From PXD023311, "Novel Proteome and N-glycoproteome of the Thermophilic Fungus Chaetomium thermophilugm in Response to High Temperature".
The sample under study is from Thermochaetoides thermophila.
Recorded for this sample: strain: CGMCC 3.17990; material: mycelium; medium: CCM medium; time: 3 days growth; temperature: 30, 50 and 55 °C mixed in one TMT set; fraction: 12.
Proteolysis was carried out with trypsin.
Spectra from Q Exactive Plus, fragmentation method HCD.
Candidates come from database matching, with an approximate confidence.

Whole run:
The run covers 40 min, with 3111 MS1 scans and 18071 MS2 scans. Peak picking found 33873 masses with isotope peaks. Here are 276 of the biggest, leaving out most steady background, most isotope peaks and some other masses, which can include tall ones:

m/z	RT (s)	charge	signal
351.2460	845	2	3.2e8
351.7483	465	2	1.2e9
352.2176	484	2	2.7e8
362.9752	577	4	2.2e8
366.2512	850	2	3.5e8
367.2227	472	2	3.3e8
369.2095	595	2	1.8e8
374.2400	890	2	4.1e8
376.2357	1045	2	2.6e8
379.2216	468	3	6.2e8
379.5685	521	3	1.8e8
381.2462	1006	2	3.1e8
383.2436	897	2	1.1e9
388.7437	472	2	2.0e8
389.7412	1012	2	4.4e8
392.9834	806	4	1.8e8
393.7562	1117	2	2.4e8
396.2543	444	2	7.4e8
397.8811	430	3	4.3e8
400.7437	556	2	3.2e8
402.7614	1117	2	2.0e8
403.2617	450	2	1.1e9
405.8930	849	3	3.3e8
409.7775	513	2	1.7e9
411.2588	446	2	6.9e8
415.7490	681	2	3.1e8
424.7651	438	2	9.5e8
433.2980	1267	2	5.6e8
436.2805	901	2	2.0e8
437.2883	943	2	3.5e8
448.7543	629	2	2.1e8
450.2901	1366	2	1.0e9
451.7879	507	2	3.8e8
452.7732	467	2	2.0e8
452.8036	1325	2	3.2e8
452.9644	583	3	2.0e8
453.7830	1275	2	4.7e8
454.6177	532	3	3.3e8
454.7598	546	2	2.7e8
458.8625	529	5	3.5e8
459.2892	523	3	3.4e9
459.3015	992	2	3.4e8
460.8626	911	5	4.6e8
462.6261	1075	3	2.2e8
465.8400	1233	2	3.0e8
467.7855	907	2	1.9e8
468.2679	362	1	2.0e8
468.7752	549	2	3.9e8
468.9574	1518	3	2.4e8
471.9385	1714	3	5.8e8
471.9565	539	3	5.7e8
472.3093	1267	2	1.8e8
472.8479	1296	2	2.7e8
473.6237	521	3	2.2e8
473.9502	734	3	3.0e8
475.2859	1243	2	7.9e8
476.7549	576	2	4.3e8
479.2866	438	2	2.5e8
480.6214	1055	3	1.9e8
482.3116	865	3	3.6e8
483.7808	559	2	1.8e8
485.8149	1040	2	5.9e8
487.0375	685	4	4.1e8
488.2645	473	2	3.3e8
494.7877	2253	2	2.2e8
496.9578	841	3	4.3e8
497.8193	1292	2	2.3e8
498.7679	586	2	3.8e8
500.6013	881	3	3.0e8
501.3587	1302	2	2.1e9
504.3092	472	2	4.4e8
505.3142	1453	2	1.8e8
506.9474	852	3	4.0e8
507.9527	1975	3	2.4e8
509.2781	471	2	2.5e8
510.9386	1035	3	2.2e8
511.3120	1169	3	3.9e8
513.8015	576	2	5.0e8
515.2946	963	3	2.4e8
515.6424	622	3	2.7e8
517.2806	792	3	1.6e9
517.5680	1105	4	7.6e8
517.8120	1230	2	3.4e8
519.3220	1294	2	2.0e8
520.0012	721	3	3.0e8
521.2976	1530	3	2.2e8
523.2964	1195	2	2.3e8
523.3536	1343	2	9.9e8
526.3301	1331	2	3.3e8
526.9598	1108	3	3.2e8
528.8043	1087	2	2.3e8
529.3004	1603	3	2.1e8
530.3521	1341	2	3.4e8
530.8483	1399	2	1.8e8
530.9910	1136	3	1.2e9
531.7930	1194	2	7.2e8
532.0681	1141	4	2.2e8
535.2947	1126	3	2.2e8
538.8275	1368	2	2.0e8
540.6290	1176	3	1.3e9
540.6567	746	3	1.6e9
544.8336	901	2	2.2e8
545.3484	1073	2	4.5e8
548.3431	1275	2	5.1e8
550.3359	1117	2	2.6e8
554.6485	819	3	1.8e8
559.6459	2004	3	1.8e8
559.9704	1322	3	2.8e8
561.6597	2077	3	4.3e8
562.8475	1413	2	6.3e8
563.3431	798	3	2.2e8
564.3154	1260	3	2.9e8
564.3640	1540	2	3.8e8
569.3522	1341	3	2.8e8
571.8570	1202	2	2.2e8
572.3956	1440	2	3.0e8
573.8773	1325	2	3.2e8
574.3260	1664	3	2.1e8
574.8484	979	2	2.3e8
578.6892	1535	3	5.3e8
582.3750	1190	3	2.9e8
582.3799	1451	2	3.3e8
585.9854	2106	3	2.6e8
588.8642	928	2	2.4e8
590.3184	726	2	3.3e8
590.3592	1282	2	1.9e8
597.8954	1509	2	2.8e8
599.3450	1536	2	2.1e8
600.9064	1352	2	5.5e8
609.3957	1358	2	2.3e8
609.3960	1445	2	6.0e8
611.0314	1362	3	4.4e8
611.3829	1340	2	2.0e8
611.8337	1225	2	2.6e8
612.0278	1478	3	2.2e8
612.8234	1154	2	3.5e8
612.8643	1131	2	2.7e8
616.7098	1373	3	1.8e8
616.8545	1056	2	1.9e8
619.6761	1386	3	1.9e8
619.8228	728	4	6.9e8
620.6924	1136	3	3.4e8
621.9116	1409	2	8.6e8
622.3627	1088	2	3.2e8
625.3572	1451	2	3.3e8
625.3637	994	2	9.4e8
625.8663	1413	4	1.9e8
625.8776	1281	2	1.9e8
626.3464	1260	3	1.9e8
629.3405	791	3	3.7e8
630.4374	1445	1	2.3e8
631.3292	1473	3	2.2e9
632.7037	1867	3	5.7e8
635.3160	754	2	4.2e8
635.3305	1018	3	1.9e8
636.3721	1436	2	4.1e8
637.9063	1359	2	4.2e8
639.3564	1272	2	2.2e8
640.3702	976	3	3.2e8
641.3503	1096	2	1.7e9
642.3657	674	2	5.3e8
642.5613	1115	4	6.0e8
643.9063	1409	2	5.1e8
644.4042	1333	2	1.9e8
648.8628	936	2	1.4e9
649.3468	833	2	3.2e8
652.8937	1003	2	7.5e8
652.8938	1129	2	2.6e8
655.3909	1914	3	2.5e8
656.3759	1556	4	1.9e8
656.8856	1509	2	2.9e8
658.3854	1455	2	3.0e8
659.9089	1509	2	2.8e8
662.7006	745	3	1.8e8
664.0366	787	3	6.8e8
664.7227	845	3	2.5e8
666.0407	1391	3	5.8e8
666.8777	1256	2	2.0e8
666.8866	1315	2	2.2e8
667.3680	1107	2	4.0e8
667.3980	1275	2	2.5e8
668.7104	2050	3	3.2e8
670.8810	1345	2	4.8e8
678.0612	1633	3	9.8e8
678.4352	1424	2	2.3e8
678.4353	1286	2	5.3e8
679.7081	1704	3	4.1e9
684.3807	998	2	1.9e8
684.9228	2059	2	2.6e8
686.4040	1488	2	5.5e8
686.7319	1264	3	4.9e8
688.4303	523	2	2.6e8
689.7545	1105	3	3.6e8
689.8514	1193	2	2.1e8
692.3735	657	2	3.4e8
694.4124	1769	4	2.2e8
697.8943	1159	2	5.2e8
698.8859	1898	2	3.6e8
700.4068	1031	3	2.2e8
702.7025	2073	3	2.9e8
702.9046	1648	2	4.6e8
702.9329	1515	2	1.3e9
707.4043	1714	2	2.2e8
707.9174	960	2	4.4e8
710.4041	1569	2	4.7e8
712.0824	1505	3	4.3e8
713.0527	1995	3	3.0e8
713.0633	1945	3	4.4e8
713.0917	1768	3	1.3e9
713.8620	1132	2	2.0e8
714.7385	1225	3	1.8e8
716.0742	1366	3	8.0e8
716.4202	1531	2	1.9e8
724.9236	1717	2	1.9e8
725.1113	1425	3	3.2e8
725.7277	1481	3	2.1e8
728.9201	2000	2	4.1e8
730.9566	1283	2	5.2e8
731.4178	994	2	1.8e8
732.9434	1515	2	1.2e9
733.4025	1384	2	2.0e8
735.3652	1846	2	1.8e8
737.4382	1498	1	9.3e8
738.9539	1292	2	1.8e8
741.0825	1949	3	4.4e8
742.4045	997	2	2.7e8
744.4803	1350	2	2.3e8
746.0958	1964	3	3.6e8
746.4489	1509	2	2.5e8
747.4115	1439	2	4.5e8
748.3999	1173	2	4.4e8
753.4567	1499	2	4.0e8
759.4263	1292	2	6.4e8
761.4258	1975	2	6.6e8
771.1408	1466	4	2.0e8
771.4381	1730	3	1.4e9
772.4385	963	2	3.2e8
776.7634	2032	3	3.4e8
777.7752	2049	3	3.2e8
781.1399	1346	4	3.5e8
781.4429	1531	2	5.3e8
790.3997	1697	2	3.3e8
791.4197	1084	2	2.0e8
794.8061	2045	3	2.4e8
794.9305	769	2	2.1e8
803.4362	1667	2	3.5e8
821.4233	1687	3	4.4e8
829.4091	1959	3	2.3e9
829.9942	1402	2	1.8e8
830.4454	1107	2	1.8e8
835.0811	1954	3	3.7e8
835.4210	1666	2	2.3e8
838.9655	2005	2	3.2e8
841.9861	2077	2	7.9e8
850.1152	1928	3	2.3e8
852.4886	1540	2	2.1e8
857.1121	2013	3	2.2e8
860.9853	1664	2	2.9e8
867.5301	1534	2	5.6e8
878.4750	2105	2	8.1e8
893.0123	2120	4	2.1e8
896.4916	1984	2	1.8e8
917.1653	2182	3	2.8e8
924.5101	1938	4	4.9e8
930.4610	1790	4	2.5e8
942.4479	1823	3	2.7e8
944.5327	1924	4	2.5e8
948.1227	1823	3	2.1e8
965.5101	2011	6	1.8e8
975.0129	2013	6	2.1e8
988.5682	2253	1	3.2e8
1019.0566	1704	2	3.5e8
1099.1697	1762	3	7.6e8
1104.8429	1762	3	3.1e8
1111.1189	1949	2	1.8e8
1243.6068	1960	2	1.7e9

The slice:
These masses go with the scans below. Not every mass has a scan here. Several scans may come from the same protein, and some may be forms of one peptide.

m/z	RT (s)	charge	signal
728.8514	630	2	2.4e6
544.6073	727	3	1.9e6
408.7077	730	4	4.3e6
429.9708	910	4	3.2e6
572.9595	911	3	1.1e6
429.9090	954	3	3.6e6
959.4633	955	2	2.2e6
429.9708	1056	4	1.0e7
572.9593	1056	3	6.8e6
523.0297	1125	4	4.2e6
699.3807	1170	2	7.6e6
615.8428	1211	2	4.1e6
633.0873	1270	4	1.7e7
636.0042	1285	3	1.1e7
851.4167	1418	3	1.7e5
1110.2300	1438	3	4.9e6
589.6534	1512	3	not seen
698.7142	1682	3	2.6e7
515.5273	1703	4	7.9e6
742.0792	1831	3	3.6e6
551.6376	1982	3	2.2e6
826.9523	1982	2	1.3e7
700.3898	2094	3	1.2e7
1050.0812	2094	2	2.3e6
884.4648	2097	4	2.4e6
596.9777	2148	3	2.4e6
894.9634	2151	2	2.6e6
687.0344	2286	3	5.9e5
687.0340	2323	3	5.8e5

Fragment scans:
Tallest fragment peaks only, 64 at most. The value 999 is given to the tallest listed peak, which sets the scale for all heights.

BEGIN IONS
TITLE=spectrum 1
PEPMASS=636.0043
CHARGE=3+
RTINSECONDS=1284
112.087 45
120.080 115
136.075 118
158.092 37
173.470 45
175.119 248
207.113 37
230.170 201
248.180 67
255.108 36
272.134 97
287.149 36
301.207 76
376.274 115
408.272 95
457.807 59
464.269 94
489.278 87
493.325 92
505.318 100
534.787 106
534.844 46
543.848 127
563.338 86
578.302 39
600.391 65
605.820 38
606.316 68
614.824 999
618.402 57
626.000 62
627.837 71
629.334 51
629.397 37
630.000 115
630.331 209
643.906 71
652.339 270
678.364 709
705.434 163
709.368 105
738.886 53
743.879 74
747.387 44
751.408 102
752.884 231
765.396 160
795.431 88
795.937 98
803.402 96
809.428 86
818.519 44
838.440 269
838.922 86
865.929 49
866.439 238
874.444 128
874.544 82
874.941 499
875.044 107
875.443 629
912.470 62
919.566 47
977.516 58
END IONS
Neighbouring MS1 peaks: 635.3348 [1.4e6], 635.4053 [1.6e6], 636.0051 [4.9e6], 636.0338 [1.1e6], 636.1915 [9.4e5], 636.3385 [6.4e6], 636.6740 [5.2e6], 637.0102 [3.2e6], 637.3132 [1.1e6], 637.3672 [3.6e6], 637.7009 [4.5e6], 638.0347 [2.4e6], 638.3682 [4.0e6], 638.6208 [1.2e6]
Hits:
  (+229.16)-AYVDSFRSVYSINR, probability 99%
From: Glucoamylase (CTHT_0002240, G0RZA2, Chaetomium thermophilum)
Peak annotations: R-17 immonium (112.087), F immonium (120.080), Y immonium (136.075), y1-17 (158.092), y1 (175.119), intact tag (230.170), y2-17 (272.134), b1 (301.207), b2 (464.269), y4 (489.278), b7^2 (534.787), b3 (563.338), b8^2 (578.302), y10-18^2 (605.820), y10-17^2 (606.316), y10^2 (614.824), b9^2 (627.837), parent-18^3 (630.000), parent-17^3 (630.331), y5 (652.339), b4 (678.364), b10^2 (709.368), b11-18^2 (743.879), b5-18 (747.387), y6 (751.408), b11^2 (752.884), b5 (765.396), y13^2 (803.402), b12^2 (809.428), y7 (838.440), b13^2 (866.439), b6 (912.470), y8-17 (977.516)

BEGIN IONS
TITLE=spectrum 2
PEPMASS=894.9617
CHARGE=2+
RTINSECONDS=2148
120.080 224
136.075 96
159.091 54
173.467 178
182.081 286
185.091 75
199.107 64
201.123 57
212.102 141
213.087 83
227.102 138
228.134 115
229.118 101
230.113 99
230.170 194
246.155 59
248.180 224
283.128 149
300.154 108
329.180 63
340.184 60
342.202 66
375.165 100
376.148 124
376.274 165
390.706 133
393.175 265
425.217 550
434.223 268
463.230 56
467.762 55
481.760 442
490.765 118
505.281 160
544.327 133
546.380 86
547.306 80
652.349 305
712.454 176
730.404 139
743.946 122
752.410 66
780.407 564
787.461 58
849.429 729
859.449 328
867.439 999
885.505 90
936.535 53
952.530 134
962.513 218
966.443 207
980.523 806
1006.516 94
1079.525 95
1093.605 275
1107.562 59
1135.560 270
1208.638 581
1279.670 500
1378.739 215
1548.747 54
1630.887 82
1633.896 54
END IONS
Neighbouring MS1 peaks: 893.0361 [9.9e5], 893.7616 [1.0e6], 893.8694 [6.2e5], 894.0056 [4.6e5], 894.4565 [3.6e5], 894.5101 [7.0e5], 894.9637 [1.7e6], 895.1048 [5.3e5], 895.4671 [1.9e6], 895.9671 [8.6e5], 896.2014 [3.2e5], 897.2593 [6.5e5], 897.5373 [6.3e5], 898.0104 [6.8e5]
Hits:
  (+229.16)-SSTFQSIIDAVQTY, probability 99%
From: Glucoamylase (CTHT_0002240, G0RZA2, Chaetomium thermophilum)
Peak annotations: F immonium (120.080), Y immonium (136.075), y1 (182.081), SI internal (201.123), QT-18 internal (212.102), VQ internal (228.134), ID internal (229.118), QT internal (230.113), intact tag (230.170), y2 (283.128), IDA internal (300.154), QSI internal (329.180), IID internal (342.202), y3-18 (393.175), b3 (505.281), b4 (652.349), a5 (752.410), b5 (780.407), b6-18 (849.429), b6 (867.439), a7 (952.530), b7-18 (962.513), b7 (980.523), b8 (1093.605), b9 (1208.638), b10 (1279.670), b11 (1378.739)

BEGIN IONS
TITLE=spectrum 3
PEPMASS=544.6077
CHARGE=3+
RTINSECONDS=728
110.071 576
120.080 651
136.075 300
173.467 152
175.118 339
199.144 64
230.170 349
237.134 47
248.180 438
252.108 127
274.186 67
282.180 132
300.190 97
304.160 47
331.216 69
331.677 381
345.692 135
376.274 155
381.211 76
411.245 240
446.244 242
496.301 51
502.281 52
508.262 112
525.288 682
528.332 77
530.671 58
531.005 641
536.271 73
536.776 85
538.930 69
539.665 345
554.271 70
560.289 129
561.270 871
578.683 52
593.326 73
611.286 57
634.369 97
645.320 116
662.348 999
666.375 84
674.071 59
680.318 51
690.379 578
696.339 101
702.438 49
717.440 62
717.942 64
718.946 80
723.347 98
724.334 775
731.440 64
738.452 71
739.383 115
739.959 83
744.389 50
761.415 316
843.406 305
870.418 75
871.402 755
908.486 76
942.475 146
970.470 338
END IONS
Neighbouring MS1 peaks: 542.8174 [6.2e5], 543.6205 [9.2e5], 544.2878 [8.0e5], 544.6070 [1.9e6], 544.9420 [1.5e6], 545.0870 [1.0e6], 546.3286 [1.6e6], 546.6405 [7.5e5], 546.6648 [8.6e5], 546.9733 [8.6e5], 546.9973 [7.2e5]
Hits:
  (+229.16)-TN(+0.98)DYFVHNHVR, probability 99%
From: Serine/threonine-protein phosphatase (CTHT_0067500, G0SGT5, Chaetomium thermophilum)
Peak annotations: H immonium (110.071), F immonium (120.080), Y immonium (136.075), y1 (175.118), intact tag (230.170), VH internal (237.134), HN internal (252.108), y2 (274.186), b1 (331.216), y5^2 (331.677), y6^2 (381.211), y3 (411.245), b2 (446.244), y4-17 (508.262), y4 (525.288), y8^2 (536.271), y8^2 iso1 (536.776), parent-17^3 (538.930), b7^2 (554.271), b3 (561.270), b8^2 (611.286), y5-17 (645.320), y5 (662.348), a4 (696.339), b4 (724.334), y6-17 (744.389), y6 (761.415), a5 (843.406), b5 (871.402), y7 (908.486), a6 (942.475), b6 (970.470)

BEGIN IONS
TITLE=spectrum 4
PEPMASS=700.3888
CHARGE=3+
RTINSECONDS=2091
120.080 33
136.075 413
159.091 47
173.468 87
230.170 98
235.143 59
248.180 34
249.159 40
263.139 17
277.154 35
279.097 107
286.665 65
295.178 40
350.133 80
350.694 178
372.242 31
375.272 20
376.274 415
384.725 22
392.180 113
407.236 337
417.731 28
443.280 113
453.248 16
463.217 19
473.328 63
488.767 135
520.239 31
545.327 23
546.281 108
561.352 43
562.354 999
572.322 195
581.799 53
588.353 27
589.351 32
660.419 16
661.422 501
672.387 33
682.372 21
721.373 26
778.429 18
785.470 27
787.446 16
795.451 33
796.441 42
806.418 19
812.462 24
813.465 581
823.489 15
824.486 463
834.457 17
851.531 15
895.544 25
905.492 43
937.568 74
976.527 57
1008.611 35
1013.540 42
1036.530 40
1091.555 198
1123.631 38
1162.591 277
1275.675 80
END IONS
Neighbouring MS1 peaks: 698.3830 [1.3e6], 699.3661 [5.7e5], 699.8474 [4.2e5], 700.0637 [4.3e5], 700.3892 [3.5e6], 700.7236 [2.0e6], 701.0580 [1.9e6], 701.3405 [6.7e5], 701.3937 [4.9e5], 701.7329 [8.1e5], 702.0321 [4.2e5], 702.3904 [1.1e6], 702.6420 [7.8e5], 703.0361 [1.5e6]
Hits:
  (+229.16)-AAAEQLYDALYVWK(+229.16), probability 99%
From: Glucoamylase (CTHT_0002240, G0RZA2, Chaetomium thermophilum)
Peak annotations: Y immonium (136.075), W immonium (159.091), intact tag (230.170), YV-28 internal (235.143), LY-28 internal (249.159), YV internal (263.139), LY internal (277.154), YD internal (279.097), YDA internal (350.133), b2 (372.242), y1 (376.274), LYD internal (392.180), b3 (443.280), LYDA internal (463.217), QLYD internal (520.239), y2-17 (545.327), y2 (562.354), b4 (572.322), y3 (661.422), b5-18 (682.372), a6 (785.470), b6-18 (795.451), b6-17 (796.441), b6 (813.465), y4 (824.486), y5 (937.568), b7 (976.527), y6 (1008.611), b8 (1091.555), y7 (1123.631), b9 (1162.591), b10 (1275.675)

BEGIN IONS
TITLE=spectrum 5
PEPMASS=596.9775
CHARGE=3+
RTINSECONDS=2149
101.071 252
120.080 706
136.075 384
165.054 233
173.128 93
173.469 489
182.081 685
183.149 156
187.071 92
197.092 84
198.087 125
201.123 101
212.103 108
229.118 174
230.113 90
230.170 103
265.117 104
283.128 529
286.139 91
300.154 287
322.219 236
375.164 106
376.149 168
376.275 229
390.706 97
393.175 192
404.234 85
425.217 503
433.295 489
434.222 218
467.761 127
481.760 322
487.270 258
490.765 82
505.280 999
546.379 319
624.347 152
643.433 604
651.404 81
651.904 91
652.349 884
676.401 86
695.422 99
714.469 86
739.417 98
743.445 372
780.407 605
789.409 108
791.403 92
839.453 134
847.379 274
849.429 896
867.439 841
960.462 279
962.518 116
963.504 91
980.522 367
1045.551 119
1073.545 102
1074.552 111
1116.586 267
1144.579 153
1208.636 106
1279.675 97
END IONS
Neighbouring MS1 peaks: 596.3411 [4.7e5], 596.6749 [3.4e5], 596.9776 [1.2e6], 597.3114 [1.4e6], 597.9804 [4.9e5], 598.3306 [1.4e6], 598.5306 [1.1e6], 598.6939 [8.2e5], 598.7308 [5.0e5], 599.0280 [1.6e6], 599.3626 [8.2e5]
The same neutral mass as scan 2, in a different charge state and at about the same time. Recurring here: scan 2's b4, b5, b6, b7, b9, b10, y1 and y2.
Hits:
  (+229.16)-SSTFQSIIDAVQTY, probability 99%
From: Glucoamylase (CTHT_0002240, G0RZA2, Chaetomium thermophilum)
Peak annotations: Q immonium (101.071), F immonium (120.080), Y immonium (136.075), SI-28 internal (173.128), y1 (182.081), DA internal (187.071), SI internal (201.123), QT-18 internal (212.103), ID internal (229.118), QT internal (230.113), intact tag (230.170), y2-18 (265.117), y2 (283.128), DAV internal (286.139), IDA internal (300.154), y3-18 (393.175), b2 (404.234), b3-18 (487.270), b3 (505.280), b4 (652.349), b5 (780.407), b6-18 (849.429), b6 (867.439), b7-18 (962.518), b7-17 (963.504), b7 (980.522), b9 (1208.636), b10 (1279.675)

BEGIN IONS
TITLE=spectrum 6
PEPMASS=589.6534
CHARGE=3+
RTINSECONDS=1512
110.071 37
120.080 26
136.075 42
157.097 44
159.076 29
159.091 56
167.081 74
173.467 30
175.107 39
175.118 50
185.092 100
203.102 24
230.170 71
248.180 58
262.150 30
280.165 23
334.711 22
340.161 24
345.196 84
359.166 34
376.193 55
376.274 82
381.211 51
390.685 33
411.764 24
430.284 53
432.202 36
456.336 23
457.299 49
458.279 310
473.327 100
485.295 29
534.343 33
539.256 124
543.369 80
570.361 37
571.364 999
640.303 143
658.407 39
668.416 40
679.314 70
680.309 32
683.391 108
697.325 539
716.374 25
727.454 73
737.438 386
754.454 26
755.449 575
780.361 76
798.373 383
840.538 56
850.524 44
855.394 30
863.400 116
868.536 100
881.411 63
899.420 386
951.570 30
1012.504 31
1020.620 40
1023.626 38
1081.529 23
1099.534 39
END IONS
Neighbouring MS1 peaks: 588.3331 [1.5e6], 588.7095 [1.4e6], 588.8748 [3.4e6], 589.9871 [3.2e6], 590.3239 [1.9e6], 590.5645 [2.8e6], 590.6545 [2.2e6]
Hits:
  (+229.16)-DLLPSITTGTYNSR, probability 99%
From: Glucoamylase (CTHT_0002240, G0RZA2, Chaetomium thermophilum)
Peak annotations: Y immonium (136.075), PS-28 internal (157.097), TG internal (159.076), PS-18 internal (167.081), TT-28 internal (175.107), y1 (175.118), PS internal (185.092), TT internal (203.102), intact tag (230.170), y2 (262.150), y6-18^2 (340.161), b1 (345.196), y3-17 (359.166), y3 (376.193), y7-18^2 (390.685), a2 (430.284), b2 (458.279), y4 (539.256), a3 (543.369), b3 (571.364), y5 (640.303), b4 (668.416), y6-18 (679.314), y6 (697.325), a5 (727.454), b5-18 (737.438), b5 (755.449), y7-18 (780.361), y7 (798.373), a6 (840.538), b6-18 (850.524), b6 (868.536), y8-18 (881.411), y8 (899.420), b7-18 (951.570), y9 (1012.504), y10-18 (1081.529), y10 (1099.534)

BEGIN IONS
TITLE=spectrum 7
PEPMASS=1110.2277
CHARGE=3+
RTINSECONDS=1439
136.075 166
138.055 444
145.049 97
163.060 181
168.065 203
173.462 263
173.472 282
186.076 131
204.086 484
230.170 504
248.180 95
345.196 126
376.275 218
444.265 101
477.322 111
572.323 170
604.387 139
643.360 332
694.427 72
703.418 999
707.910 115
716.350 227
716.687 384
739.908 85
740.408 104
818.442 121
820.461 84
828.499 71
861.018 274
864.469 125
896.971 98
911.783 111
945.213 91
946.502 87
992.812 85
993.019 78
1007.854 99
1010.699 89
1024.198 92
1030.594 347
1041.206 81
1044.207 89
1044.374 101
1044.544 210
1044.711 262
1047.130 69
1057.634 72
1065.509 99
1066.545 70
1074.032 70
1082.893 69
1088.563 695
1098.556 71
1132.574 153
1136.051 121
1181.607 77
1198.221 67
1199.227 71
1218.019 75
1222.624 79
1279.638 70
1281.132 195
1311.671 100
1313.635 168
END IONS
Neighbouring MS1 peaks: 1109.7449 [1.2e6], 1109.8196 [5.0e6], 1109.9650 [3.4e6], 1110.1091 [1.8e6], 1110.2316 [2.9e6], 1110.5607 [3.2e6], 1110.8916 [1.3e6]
Hits:
  (+229.16)-DVQAPAM(+15.99)YK(+229.16)PTDEQFWQDPETK(+229.16) isolated at M+1, probability 95%
From: Serine/threonine-protein phosphatase (CTHT_0067500, G0SGT5, Chaetomium thermophilum)
Peak annotations: Y immonium (136.075), intact tag (230.170), b1 (345.196), y1 (376.275), b2 (444.265), y2 (477.322), b3 (572.323), b4 (643.360), y4 (703.418), b9^2 (739.908), b5 (740.408), y5 (818.442), y6 (946.502), parent-64^3 (1088.563), b15^2 (1098.556), y7 (1132.574), y8 (1279.638)

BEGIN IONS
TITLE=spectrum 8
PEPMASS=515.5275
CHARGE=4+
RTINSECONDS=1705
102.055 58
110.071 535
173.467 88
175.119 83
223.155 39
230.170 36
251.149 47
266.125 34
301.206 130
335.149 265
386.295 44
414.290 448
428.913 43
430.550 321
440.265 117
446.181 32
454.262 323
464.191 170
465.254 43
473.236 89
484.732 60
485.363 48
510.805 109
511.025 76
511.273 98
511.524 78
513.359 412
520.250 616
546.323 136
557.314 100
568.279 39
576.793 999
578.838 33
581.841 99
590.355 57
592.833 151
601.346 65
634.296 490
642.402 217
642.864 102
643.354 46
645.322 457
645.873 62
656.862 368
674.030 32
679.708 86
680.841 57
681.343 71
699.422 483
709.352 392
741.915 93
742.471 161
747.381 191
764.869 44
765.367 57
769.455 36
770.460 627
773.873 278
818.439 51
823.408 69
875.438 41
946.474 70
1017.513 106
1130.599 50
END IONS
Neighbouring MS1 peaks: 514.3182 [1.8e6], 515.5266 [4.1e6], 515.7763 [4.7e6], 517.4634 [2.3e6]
Hits: none found

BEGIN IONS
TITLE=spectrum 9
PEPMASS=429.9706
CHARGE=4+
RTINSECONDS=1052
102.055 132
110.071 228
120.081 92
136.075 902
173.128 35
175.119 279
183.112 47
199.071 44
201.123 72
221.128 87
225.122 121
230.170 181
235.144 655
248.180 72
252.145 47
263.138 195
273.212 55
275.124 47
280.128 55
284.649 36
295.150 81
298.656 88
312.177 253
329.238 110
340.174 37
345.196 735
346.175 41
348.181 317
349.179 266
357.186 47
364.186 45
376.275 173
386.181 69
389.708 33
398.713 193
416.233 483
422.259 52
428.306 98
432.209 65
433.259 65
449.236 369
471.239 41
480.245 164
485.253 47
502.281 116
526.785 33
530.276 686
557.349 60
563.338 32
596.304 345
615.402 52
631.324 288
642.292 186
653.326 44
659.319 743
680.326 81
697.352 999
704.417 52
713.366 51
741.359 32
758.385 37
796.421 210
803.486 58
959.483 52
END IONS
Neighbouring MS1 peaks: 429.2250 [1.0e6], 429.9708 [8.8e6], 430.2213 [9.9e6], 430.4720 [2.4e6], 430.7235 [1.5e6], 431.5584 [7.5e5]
Hits:
  (+229.16)-N(+0.98)ANEVYVTFHHR, probability 99%
From: Glucoamylase (CTHT_0002240, G0RZA2, Chaetomium thermophilum)
Peak annotations: E immonium (102.055), H immonium (110.071), F immonium (120.081), Y immonium (136.075), VT-28 internal (173.128), y1 (175.119), VT-18 internal (183.112), VT internal (201.123), y3^2 (225.122), intact tag (230.170), VY-28 internal (235.144), VY internal (263.138), HH internal (275.124), y2-17 (295.150), y4^2 (298.656), y2 (312.177), y5-18^2 (340.174), b1 (345.196), YVT-18 internal (346.175), y5^2 (349.179), YVT internal (364.186), TFH internal (386.181), y6-18^2 (389.708), y6^2 (398.713), b2 (416.233), y3-17 (432.209), y3 (449.236), y7-18^2 (471.239), y7^2 (480.245), VTFH internal (485.253), a3 (502.281), b3 (530.276), y4 (596.304), a4 (631.324), b4-17 (642.292), b4 (659.319), y5-17 (680.326), y5 (697.352), b5-17 (741.359), b5 (758.385), y6 (796.421), y7 (959.483)

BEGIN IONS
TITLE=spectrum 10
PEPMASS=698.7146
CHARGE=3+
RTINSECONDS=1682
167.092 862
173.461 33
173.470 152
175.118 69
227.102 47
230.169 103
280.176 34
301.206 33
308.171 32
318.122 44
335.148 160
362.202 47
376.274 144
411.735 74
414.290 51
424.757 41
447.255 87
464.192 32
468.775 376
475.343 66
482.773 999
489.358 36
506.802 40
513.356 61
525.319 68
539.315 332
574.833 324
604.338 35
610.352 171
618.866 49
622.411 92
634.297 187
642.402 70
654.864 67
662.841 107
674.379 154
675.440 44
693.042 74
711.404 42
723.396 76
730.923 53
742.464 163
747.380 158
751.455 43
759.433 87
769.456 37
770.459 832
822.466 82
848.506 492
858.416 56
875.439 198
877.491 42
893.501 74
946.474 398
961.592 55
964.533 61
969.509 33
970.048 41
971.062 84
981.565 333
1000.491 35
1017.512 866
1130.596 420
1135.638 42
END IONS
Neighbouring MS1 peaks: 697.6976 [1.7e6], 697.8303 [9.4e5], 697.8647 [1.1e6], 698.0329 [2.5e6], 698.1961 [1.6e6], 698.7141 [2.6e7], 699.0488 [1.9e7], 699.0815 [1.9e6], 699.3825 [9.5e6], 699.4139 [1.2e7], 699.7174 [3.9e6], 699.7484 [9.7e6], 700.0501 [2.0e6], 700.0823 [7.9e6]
Hits:
  (+229.16)-ALVEGAH(+57.02)LAAQLGLEC(+57.02)R, probability 90%
From: Glucoamylase (CTHT_0002240, G0RZA2, Chaetomium thermophilum)
Peak annotations: y1 (175.118), intact tag (230.169), H(+57.02)L-28 internal (280.176), b1 (301.206), H(+57.02)L internal (308.171), y2-17 (318.122), y2 (335.148), b2 (414.290), y3 (464.192), b7^2 (482.773), b3 (513.356), b8^2 (539.315), b9^2 (574.833), b10^2 (610.352), y5 (634.297), b4 (642.402), y11^2 (662.841), b11^2 (674.379), parent-17^3 (693.042), b12^2 (730.923), a6 (742.464), y6 (747.380), b13^2 (759.433), b6 (770.459), y7-17 (858.416), y7 (875.439), y8 (946.474), b7 (964.533), y9-17 (1000.491), y9 (1017.512), y10 (1130.596)

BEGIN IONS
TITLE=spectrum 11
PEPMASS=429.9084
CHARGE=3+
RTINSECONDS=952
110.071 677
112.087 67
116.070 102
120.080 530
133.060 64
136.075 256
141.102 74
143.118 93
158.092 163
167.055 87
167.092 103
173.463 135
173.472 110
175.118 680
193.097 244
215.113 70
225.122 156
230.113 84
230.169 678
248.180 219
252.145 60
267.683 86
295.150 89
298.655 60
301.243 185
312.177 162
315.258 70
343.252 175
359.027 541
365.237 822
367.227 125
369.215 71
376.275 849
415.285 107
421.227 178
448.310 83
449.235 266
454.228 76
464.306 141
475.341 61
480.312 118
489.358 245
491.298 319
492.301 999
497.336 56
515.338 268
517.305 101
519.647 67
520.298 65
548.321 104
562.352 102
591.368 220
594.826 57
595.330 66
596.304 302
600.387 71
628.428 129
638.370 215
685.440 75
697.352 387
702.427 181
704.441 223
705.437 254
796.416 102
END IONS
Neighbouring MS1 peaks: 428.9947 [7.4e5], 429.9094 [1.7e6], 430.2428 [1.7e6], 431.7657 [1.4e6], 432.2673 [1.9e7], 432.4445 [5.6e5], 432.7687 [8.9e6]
Relative to scan 9, this peptide measures about 429.15 Da lighter. Shared peaks include scan 9's y1, y2, y3, y3^2, y4, y4^2, y5 and y6.
Hits:
  (+229.16)-VYVTFHHR, probability 99%
From: Glucoamylase (CTHT_0002240, G0RZA2, Chaetomium thermophilum)
Peak annotations: H immonium (110.071), R-17 immonium (112.087), F immonium (120.080), Y immonium (136.075), y1-17 (158.092), y1 (175.118), y3^2 (225.122), intact tag (230.169), y2-17 (295.150), y4^2 (298.655), a1 (301.243), y2 (312.177), y3 (449.235), a2 (464.306), b2 (492.301), b3 (591.368), y4 (596.304), y5 (697.352), y6 (796.416)

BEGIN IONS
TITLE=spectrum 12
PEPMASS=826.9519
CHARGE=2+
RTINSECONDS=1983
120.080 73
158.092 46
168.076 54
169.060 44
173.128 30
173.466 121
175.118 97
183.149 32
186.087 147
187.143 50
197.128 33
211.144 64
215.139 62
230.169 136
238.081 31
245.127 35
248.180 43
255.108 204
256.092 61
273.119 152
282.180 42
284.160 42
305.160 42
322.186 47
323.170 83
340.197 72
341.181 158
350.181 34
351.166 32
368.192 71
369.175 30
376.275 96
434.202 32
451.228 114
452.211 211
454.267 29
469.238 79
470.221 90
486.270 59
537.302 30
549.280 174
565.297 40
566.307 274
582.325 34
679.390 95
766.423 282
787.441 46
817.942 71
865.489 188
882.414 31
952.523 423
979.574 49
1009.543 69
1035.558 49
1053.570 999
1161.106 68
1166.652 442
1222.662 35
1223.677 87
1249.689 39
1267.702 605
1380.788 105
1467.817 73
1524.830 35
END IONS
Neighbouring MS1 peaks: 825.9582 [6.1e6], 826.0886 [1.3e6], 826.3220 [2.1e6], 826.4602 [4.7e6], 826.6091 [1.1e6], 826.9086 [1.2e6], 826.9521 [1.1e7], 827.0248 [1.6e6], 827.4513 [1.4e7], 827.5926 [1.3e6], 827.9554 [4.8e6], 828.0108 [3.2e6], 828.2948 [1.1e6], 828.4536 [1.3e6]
Hits:
  QGSITITSVSLPFFR, probability 99%
From: Glucoamylase (CTHT_0002240, G0RZA2, Chaetomium thermophilum)
Peak annotations: F immonium (120.080), a2 (158.092), b2-18 (168.076), b2-17 (169.060), y1 (175.118), LP-28 internal (183.149), b2 (186.087), IT-28 internal (187.143), IT-18 internal (197.128), LP internal (211.144), IT internal (215.139), a3 (245.127), b3-18 (255.108), b3-17 (256.092), b3 (273.119), y2-17 (305.160), y2 (322.186), b4-18 (368.192), b4-17 (369.175), b5-18 (469.238), b5-17 (470.221), y4-17 (549.280), y4 (566.307), b6-18 (582.325), y5 (679.390), y6 (766.423), parent-18^2 (817.942), y7 (865.489), y8 (952.523), y9-18 (1035.558), y9 (1053.570), y10 (1166.652), y11-18 (1249.689), y11 (1267.702), y12 (1380.788), y13 (1467.817), y14 (1524.830)

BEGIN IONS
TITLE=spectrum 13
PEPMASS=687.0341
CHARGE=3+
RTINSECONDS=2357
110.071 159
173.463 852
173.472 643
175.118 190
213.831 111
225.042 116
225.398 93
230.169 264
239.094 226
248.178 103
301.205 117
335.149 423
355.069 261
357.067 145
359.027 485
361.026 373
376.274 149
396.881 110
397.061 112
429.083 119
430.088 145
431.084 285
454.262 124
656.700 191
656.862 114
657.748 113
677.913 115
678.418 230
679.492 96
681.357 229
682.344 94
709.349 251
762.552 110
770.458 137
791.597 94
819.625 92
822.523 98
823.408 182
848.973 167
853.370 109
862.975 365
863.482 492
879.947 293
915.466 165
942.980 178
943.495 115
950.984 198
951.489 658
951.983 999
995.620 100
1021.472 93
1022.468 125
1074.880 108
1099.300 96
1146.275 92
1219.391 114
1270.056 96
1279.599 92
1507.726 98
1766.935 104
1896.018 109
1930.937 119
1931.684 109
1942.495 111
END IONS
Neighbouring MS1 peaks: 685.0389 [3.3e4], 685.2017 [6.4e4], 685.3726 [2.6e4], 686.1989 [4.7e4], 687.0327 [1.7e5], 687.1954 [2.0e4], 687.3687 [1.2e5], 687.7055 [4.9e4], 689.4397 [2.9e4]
Hits:
  (+229.16)-ALVEGAHLAAQLGLEC(+57.02)R with a sodium ion in place of a proton (+21.982 Da); the site is not settled, probability 40%
  other, probability 60%
From: Glucoamylase (CTHT_0002240, G0RZA2, Chaetomium thermophilum), if the peptide is right
Peak annotations: H immonium (110.071), y1 (175.118), intact tag (230.169), b1 (301.205), y2 (335.149), b7^2 (454.262), parent-17^3 (681.357), y13^2 (709.349), b6 (770.458), y15^2 (823.408), b15^2 (862.975), b15^2 iso1 (863.482), y16^2 (879.947), y9-18 (1021.472), y9-17 (1022.468)

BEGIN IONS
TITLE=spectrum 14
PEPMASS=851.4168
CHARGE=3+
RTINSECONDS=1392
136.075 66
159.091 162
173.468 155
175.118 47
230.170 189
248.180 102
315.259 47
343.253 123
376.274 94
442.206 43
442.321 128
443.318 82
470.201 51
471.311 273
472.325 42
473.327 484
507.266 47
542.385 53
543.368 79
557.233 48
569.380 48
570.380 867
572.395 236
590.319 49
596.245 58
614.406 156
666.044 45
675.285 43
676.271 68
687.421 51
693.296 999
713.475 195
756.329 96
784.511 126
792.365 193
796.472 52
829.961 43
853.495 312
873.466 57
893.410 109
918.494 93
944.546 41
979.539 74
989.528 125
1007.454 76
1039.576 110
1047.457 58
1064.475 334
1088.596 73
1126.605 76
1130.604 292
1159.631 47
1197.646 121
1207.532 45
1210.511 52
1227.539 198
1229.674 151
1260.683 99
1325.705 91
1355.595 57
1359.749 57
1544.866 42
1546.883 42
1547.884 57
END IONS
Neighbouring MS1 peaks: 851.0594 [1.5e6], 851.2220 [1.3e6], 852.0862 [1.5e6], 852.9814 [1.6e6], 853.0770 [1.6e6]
Hits:
  (+229.16)-AGIVPEGWSAQYGNTVPSSC(+57.02)SR, probability 99%
From: Glucoamylase (CTHT_0002240, G0RZA2, Chaetomium thermophilum)
Peak annotations: Y immonium (136.075), W immonium (159.091), y1 (175.118), intact tag (230.170), a3 (443.318), PEGW internal (470.201), b3 (471.311), a4 (542.385), PEGWS internal (557.233), b4 (570.380), y5 (596.245), y6-18 (675.285), y6-17 (676.271), y6 (693.296), y7 (792.365), b6 (796.472), b7 (853.495), y8 (893.410), y9 (1007.454), b8 (1039.576), y10-17 (1047.457), y10 (1064.475), b9 (1126.605), b10 (1197.646), y11-17 (1210.511), y11 (1227.539), b11 (1325.705), y12 (1355.595)
Another precursor seems to contribute: (+229.16)-LVTAVAC(+57.02)ADVPK(+229.16) (2+), giving y1 (376.274), b2 (442.321), y2 (473.327), b3 (543.368), y3 (572.395), b4 (614.406), y4 (687.421), b5 (713.475), b6 (784.511), y6 (918.494), b7 (944.546), y7 (989.528), y8 (1088.596), b9 (1130.604), y9 (1159.631), b10 (1229.674), y10 (1260.683), y11 (1359.749)

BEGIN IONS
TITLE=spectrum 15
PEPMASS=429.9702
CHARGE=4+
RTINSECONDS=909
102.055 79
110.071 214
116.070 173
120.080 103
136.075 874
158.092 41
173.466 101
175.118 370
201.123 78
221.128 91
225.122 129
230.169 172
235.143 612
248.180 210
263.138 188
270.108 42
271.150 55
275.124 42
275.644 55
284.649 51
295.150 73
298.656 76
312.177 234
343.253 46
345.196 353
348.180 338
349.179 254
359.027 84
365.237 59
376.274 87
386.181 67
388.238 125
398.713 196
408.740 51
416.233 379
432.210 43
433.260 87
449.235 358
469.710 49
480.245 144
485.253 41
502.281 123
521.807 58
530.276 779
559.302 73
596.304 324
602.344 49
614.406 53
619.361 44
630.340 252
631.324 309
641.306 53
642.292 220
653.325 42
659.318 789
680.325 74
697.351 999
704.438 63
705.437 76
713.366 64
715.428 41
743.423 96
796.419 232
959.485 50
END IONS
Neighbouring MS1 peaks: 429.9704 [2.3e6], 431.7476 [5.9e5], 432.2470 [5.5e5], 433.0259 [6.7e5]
The same precursor as scan 9, but 2 min earlier. Recurring here: that scan's y4, y4^2, y5, y5^2, y6, y6^2, y7 and y7^2.
Hits:
  (+229.16)-N(+0.98)ANEVYVTFHHR, probability 99%
From: Glucoamylase (CTHT_0002240, G0RZA2, Chaetomium thermophilum)
Peak annotations: E immonium (102.055), H immonium (110.071), F immonium (120.080), Y immonium (136.075), y1-17 (158.092), y1 (175.118), VT internal (201.123), y3^2 (225.122), intact tag (230.169), VY-28 internal (235.143), VY internal (263.138), HH internal (275.124), y2-17 (295.150), y4^2 (298.656), y2 (312.177), b1 (345.196), y5^2 (349.179), TFH internal (386.181), a2 (388.238), y6^2 (398.713), b2 (416.233), y3-17 (432.210), y3 (449.235), y7^2 (480.245), VTFH internal (485.253), a3 (502.281), b3 (530.276), y4 (596.304), a4 (631.324), b4-18 (641.306), b4-17 (642.292), b4 (659.318), y5-17 (680.325), y5 (697.351), y6 (796.419), y7 (959.485)

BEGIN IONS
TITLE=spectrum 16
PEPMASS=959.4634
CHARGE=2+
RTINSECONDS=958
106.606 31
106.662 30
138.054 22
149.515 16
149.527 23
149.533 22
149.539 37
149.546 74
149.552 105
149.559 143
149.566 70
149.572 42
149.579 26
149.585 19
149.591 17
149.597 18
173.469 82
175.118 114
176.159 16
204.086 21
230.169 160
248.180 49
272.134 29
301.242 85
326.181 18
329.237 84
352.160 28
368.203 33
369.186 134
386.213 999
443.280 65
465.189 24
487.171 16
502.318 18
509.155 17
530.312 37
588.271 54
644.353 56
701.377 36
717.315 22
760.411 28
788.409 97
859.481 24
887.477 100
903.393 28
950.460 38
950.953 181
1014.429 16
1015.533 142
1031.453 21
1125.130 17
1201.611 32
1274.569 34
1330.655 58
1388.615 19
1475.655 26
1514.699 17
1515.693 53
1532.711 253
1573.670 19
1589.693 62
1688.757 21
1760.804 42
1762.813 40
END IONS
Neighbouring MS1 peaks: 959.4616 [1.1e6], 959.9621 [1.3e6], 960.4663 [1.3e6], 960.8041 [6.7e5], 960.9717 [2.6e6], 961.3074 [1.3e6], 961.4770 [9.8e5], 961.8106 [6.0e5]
Hits:
  (+229.16)-VNSNGSVQWESDPNR, probability 99%
From: Glucoamylase (CTHT_0002240, G0RZA2, Chaetomium thermophilum)
Peak annotations: y1 (175.118), intact tag (230.169), y2-17 (272.134), a1 (301.242), b1 (329.237), y3-18 (368.203), y3-17 (369.186), y3 (386.213), b2 (443.280), a3 (502.318), b3 (530.312), y5 (588.271), b4 (644.353), b5 (701.377), y6 (717.315), a6 (760.411), b6 (788.409), a7 (859.481), b7 (887.477), y7 (903.393), parent-18^2 (950.460), parent-17^2 (950.953), y8-17 (1014.429), b8 (1015.533), y8 (1031.453), b9 (1201.611), y11 (1274.569), b10 (1330.655), y12 (1388.615), y13 (1475.655), b12-18 (1514.699), b12-17 (1515.693), b12 (1532.711), y14 (1589.693)

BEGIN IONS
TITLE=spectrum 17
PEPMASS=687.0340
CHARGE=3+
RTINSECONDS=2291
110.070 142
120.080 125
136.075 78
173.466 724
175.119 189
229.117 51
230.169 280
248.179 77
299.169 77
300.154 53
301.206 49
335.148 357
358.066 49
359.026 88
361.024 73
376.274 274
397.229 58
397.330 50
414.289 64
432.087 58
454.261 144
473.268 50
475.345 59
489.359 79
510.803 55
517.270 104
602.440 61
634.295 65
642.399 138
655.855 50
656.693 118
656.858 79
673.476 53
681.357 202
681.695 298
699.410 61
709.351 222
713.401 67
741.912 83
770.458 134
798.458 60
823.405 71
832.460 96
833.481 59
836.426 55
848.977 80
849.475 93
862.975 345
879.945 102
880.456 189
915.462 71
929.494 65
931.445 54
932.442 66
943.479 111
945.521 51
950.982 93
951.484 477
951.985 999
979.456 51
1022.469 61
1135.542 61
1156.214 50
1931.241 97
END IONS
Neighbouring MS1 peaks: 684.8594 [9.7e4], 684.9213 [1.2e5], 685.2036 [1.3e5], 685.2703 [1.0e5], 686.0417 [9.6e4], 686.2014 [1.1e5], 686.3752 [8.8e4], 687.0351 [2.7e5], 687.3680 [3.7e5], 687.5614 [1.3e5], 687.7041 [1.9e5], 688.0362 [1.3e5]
Hits: unknown

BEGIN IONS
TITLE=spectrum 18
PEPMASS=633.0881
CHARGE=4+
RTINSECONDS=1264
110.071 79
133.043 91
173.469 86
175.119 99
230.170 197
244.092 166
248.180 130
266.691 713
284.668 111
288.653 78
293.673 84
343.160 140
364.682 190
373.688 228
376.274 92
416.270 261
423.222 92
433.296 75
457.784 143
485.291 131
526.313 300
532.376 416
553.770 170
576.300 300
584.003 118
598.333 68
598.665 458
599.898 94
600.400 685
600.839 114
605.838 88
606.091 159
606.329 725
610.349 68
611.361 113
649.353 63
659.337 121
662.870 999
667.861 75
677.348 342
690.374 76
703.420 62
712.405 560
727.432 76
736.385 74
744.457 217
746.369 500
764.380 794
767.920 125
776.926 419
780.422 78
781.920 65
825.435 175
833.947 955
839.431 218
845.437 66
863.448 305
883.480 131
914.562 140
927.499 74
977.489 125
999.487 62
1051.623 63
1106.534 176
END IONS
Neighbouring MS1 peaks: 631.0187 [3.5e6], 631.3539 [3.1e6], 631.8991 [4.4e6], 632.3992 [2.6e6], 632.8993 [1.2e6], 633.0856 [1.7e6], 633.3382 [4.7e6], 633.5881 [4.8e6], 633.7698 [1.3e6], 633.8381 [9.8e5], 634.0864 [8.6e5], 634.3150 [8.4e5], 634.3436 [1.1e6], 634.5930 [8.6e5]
Hits:
  (+229.16)-SVC(+57.02)TSVNEVIC(+57.02)HGIPDK(+229.16)R, probability 99%
From: Methionine aminopeptidase (CTHT_0017810, G0S2M9, Chaetomium thermophilum)
Peak annotations: H immonium (110.071), C(cam) immonium (133.043), y1 (175.119), intact tag (230.170), NE internal (244.092), y2^2 (266.691), VNE internal (343.160), b2 (416.270), y6^2 (457.784), y7^2 (526.313), y2 (532.376), b3 (576.300), y8^2 (606.329), a4 (649.353), b4-18 (659.337), y9^2 (662.870), b4 (677.348), y10^2 (712.405), y4-17 (727.432), a5 (736.385), y4 (744.457), b5-18 (746.369), b5 (764.380), y11-18^2 (767.920), y11^2 (776.926), y12-17^2 (825.435), y12^2 (833.947), b6-18 (845.437), b6 (863.448), y13^2 (883.480), y6 (914.562), b7 (977.489), b16^2 (999.487), y7 (1051.623), b8 (1106.534)

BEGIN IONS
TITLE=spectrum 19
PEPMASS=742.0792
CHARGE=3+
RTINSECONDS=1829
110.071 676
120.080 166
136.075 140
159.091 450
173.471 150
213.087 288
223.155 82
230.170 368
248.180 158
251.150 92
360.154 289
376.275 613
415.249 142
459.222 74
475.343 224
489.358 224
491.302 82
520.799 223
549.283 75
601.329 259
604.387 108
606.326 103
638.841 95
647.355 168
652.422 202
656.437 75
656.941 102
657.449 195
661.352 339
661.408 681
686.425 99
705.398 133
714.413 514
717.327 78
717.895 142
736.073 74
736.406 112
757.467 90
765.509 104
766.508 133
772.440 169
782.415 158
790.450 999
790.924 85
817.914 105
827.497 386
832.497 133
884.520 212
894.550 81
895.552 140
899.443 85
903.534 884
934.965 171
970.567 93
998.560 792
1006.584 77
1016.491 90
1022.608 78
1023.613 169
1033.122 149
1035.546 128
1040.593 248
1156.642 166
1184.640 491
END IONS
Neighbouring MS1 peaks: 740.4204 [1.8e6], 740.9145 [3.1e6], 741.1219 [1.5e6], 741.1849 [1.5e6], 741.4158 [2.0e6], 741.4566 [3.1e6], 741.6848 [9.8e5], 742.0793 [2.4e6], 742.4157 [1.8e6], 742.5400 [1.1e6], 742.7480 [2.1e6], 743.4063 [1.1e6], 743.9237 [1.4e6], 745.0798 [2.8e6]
Hits:
  (+229.16)-NAWLIGNWHLEGEVK(+229.16), probability 99%
From: Pre-mRNA-splicing factor SPF27 (CTHT_0052340, G0SDM8, Chaetomium thermophilum)
Peak annotations: H immonium (110.071), W immonium (159.091), HL-28 internal (223.155), intact tag (230.170), HL internal (251.150), y1 (376.275), b2 (415.249), y2 (475.343), y7^2 (520.799), b3 (601.329), y3 (604.387), b9^2 (661.352), y4 (661.408), b4 (714.413), b10^2 (717.895), parent-18^3 (736.073), parent-17^3 (736.406), y5-18 (772.440), b11^2 (782.415), y5 (790.450), b5 (827.497), b6 (884.520), y6 (903.534), a7 (970.567), b7 (998.560), y7 (1040.593), a8 (1156.642), b8 (1184.640)

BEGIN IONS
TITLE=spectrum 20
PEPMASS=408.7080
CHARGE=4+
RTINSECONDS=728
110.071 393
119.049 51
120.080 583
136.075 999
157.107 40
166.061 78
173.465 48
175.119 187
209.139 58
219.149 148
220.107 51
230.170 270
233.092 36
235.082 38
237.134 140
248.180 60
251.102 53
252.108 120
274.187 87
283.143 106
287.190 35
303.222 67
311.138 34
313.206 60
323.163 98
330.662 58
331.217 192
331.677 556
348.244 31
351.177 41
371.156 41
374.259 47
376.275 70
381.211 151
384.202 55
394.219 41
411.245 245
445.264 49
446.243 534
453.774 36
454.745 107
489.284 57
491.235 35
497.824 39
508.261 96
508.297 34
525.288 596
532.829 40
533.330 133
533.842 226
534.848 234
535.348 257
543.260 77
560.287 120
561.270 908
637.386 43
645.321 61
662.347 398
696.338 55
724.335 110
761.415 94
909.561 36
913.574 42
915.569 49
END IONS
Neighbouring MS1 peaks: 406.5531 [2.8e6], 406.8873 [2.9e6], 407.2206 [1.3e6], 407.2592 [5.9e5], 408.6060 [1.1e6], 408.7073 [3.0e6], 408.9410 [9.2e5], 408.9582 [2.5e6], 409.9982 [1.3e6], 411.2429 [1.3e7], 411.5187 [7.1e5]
Same neutral mass as scan 3, in a different charge state and at about the same time. Shared peaks include scan 3's y1, y2, y3, y4, y5, y5^2, y6 and y6^2.
Hits:
  (+229.16)-TN(+0.98)DYFVHNHVR, probability 98%
From: Serine/threonine-protein phosphatase (CTHT_0067500, G0SGT5, Chaetomium thermophilum)
Peak annotations: H immonium (110.071), F immonium (120.080), Y immonium (136.075), y1-18 (157.107), y1 (175.119), VH-28 internal (209.139), intact tag (230.170), VH internal (237.134), HN internal (252.108), y2 (274.187), YF-28 internal (283.143), a1 (303.222), YF internal (311.138), y5-17^2 (323.163), b1 (331.217), y5^2 (331.677), VHN internal (351.177), y6^2 (381.211), FVH internal (384.202), y3-17 (394.219), y3 (411.245), b2 (446.243), y7^2 (454.745), y4-17 (508.261), y4 (525.288), b3-18 (543.260), b3 (561.270), y5-17 (645.321), y5 (662.347), a4 (696.338), b4 (724.335), y6 (761.415)

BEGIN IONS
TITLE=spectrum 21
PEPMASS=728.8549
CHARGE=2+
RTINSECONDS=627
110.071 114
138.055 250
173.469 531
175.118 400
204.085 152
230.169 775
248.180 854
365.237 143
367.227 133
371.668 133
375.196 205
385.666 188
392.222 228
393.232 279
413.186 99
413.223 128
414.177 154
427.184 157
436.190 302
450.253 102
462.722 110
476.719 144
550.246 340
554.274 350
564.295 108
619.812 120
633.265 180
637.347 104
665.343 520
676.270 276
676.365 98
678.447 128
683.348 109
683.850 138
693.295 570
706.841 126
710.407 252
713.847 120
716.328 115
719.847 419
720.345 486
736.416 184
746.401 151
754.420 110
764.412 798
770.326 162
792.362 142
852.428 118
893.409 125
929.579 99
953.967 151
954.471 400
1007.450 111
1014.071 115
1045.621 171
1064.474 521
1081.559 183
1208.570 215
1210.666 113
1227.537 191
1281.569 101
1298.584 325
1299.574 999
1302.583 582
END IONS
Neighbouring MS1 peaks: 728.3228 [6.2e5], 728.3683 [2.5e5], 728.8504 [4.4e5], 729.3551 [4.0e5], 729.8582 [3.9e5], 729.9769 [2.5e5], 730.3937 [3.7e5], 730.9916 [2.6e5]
Compared with scan 14, the neutral mass is about 1095.53 Da lighter. Shared peaks include scan 14's y1, y6, y7, y8, y9 and y10.
Hits:
  (+229.16)-YGNTVPSSC(+57.02)SR, probability 99%
From: Glucoamylase (CTHT_0002240, G0RZA2, Chaetomium thermophilum)
Peak annotations: y1 (175.118), intact tag (230.169), a1 (365.237), b1 (393.232), b2 (450.253), b3 (564.295), a4 (637.347), b4 (665.343), y6-17 (676.270), y6 (693.295), parent-18^2 (719.847), parent-17^2 (720.345), a5 (736.416), b5-18 (746.401), b5 (764.412), y7 (792.362), y8 (893.409), y9 (1007.450), y10 (1064.474)

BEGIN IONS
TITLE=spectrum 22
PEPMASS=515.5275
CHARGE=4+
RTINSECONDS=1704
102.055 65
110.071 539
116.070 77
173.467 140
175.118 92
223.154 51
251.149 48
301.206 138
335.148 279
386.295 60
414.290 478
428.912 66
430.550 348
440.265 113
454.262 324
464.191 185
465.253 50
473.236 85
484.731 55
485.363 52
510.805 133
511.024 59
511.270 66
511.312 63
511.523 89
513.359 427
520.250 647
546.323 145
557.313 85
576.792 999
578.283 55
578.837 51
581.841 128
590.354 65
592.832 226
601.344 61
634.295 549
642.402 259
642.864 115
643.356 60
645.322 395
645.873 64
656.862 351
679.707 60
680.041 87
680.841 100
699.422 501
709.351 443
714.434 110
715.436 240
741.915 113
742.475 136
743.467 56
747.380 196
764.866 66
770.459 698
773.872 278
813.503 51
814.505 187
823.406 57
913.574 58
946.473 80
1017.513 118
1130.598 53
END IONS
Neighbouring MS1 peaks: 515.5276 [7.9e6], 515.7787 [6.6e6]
Hits: no confident match

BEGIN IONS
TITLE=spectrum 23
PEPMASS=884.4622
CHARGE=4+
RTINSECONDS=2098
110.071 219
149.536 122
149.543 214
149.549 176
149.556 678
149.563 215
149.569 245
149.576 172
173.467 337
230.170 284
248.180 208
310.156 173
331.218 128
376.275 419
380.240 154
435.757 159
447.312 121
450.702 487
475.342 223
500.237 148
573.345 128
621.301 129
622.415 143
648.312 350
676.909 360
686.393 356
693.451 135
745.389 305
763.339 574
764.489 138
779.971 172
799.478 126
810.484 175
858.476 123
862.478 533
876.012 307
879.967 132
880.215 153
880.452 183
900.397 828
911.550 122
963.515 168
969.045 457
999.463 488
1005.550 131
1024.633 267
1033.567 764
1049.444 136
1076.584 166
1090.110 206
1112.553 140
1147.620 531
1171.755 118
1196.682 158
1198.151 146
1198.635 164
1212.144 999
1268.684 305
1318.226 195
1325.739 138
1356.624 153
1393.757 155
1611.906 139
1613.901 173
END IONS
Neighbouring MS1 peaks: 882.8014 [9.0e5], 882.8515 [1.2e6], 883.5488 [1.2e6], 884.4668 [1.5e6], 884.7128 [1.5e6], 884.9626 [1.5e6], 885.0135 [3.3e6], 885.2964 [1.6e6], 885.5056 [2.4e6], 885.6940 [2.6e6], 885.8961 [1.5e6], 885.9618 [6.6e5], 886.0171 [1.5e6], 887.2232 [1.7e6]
Hits:
  (+229.16)-EVLDIAAAALRPGITTDEIDEIVHN(+0.98)AC(+57.02)IER, probability 90%
From: Methionine aminopeptidase (CTHT_0017810, G0S2M9, Chaetomium thermophilum)
Peak annotations: H immonium (110.071), intact tag (230.170), a1 (331.218), y7^2 (450.702), y8^2 (500.237), y10^2 (621.301), y5 (648.312), b11^2 (676.909), b4 (686.393), y6 (763.339), b5 (799.478), b14^2 (810.484), parent-18^4 (879.967), parent-17^4 (880.215), y7 (900.397), b17^2 (969.045), y8 (999.463), b18^2 (1033.567), b19^2 (1090.110), y9 (1112.553), b20^2 (1147.620), b21^2 (1212.144), b22^2 (1268.684), b23^2 (1318.226), y11 (1356.624)

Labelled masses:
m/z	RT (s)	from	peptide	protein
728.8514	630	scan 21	(+229.16)-YGNTVPSSC(+57.02)SR	Glucoamylase (G0RZA2)
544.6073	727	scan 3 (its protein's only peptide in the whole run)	(+229.16)-TN(+0.98)DYFVHNHVR	Serine/threonine-protein phosphatase (G0SGT5) (rests on one peptide)
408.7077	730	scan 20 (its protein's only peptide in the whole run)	(+229.16)-TN(+0.98)DYFVHNHVR	Serine/threonine-protein phosphatase (G0SGT5) (rests on one peptide)
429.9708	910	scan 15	(+229.16)-N(+0.98)ANEVYVTFHHR	Glucoamylase (G0RZA2)
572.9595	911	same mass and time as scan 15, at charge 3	(+229.16)-N(+0.98)ANEVYVTFHHR	Glucoamylase (G0RZA2)
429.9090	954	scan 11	(+229.16)-VYVTFHHR	Glucoamylase (G0RZA2)
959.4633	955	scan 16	(+229.16)-VNSNGSVQWESDPNR	Glucoamylase (G0RZA2)
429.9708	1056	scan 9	(+229.16)-N(+0.98)ANEVYVTFHHR	Glucoamylase (G0RZA2)
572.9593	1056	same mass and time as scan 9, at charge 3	(+229.16)-N(+0.98)ANEVYVTFHHR	Glucoamylase (G0RZA2)
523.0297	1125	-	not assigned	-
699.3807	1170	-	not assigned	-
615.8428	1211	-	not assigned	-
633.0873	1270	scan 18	(+229.16)-SVC(+57.02)TSVNEVIC(+57.02)HGIPDK(+229.16)R	Methionine aminopeptidase (G0S2M9)
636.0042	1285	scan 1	(+229.16)-AYVDSFRSVYSINR	Glucoamylase (G0RZA2)
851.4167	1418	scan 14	(+229.16)-AGIVPEGWSAQYGNTVPSSC(+57.02)SR	Glucoamylase (G0RZA2)
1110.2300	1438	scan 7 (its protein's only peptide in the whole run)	(+229.16)-DVQAPAM(+15.99)YK(+229.16)PTDEQFWQDPETK(+229.16) isolated at M+1	Serine/threonine-protein phosphatase (G0SGT5) (rests on one peptide)
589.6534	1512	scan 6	(+229.16)-DLLPSITTGTYNSR	Glucoamylase (G0RZA2)
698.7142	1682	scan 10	(+229.16)-ALVEGAH(+57.02)LAAQLGLEC(+57.02)R	Glucoamylase (G0RZA2)
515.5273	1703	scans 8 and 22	not assigned	-
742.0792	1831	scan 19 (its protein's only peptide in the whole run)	(+229.16)-NAWLIGNWHLEGEVK(+229.16)	Pre-mRNA-splicing factor SPF27 (G0SDM8) (rests on one peptide)
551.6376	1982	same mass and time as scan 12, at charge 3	QGSITITSVSLPFFR	Glucoamylase (G0RZA2)
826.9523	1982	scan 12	QGSITITSVSLPFFR	Glucoamylase (G0RZA2)
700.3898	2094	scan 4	(+229.16)-AAAEQLYDALYVWK(+229.16)	Glucoamylase (G0RZA2)
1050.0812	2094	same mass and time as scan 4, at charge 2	(+229.16)-AAAEQLYDALYVWK(+229.16)	Glucoamylase (G0RZA2)
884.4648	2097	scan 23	(+229.16)-EVLDIAAAALRPGITTDEIDEIVHN(+0.98)AC(+57.02)IER	Methionine aminopeptidase (G0S2M9)
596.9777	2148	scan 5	(+229.16)-SSTFQSIIDAVQTY	Glucoamylase (G0RZA2)
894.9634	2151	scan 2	(+229.16)-SSTFQSIIDAVQTY	Glucoamylase (G0RZA2)
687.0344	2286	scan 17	not assigned	-
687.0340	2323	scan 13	(+229.16)-ALVEGAHLAAQLGLEC(+57.02)R plus a sodium ion in place of a proton (+21.982 Da), site not determined (only a guess)	Glucoamylase (G0RZA2), if the peptide is right

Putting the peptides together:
- Scans 1, 2, 4, 5, 6, 9, 10, 11, 12, 14, 15, 16 and 21: 11 peptides of Glucoamylase (CTHT_0002240, G0RZA2, Chaetomium thermophilum). These scans cover residues 262-278, 351-364, 394-407, 409-451, 501-522, 561-572 and 633-647 of its 667 residues. Scan 13 may belong here too.
- Scans 3, 7 and 20: 2 peptides of Serine/threonine-protein phosphatase (CTHT_0067500, G0SGT5, Chaetomium thermophilum). These scans cover residues 58-79 and 285-295 of its 562 residues.
- Scans 18 and 23: 2 peptides of Methionine aminopeptidase (CTHT_0017810, G0S2M9, Chaetomium thermophilum). These scans cover residues 99-128 and 143-160 of its 352 residues.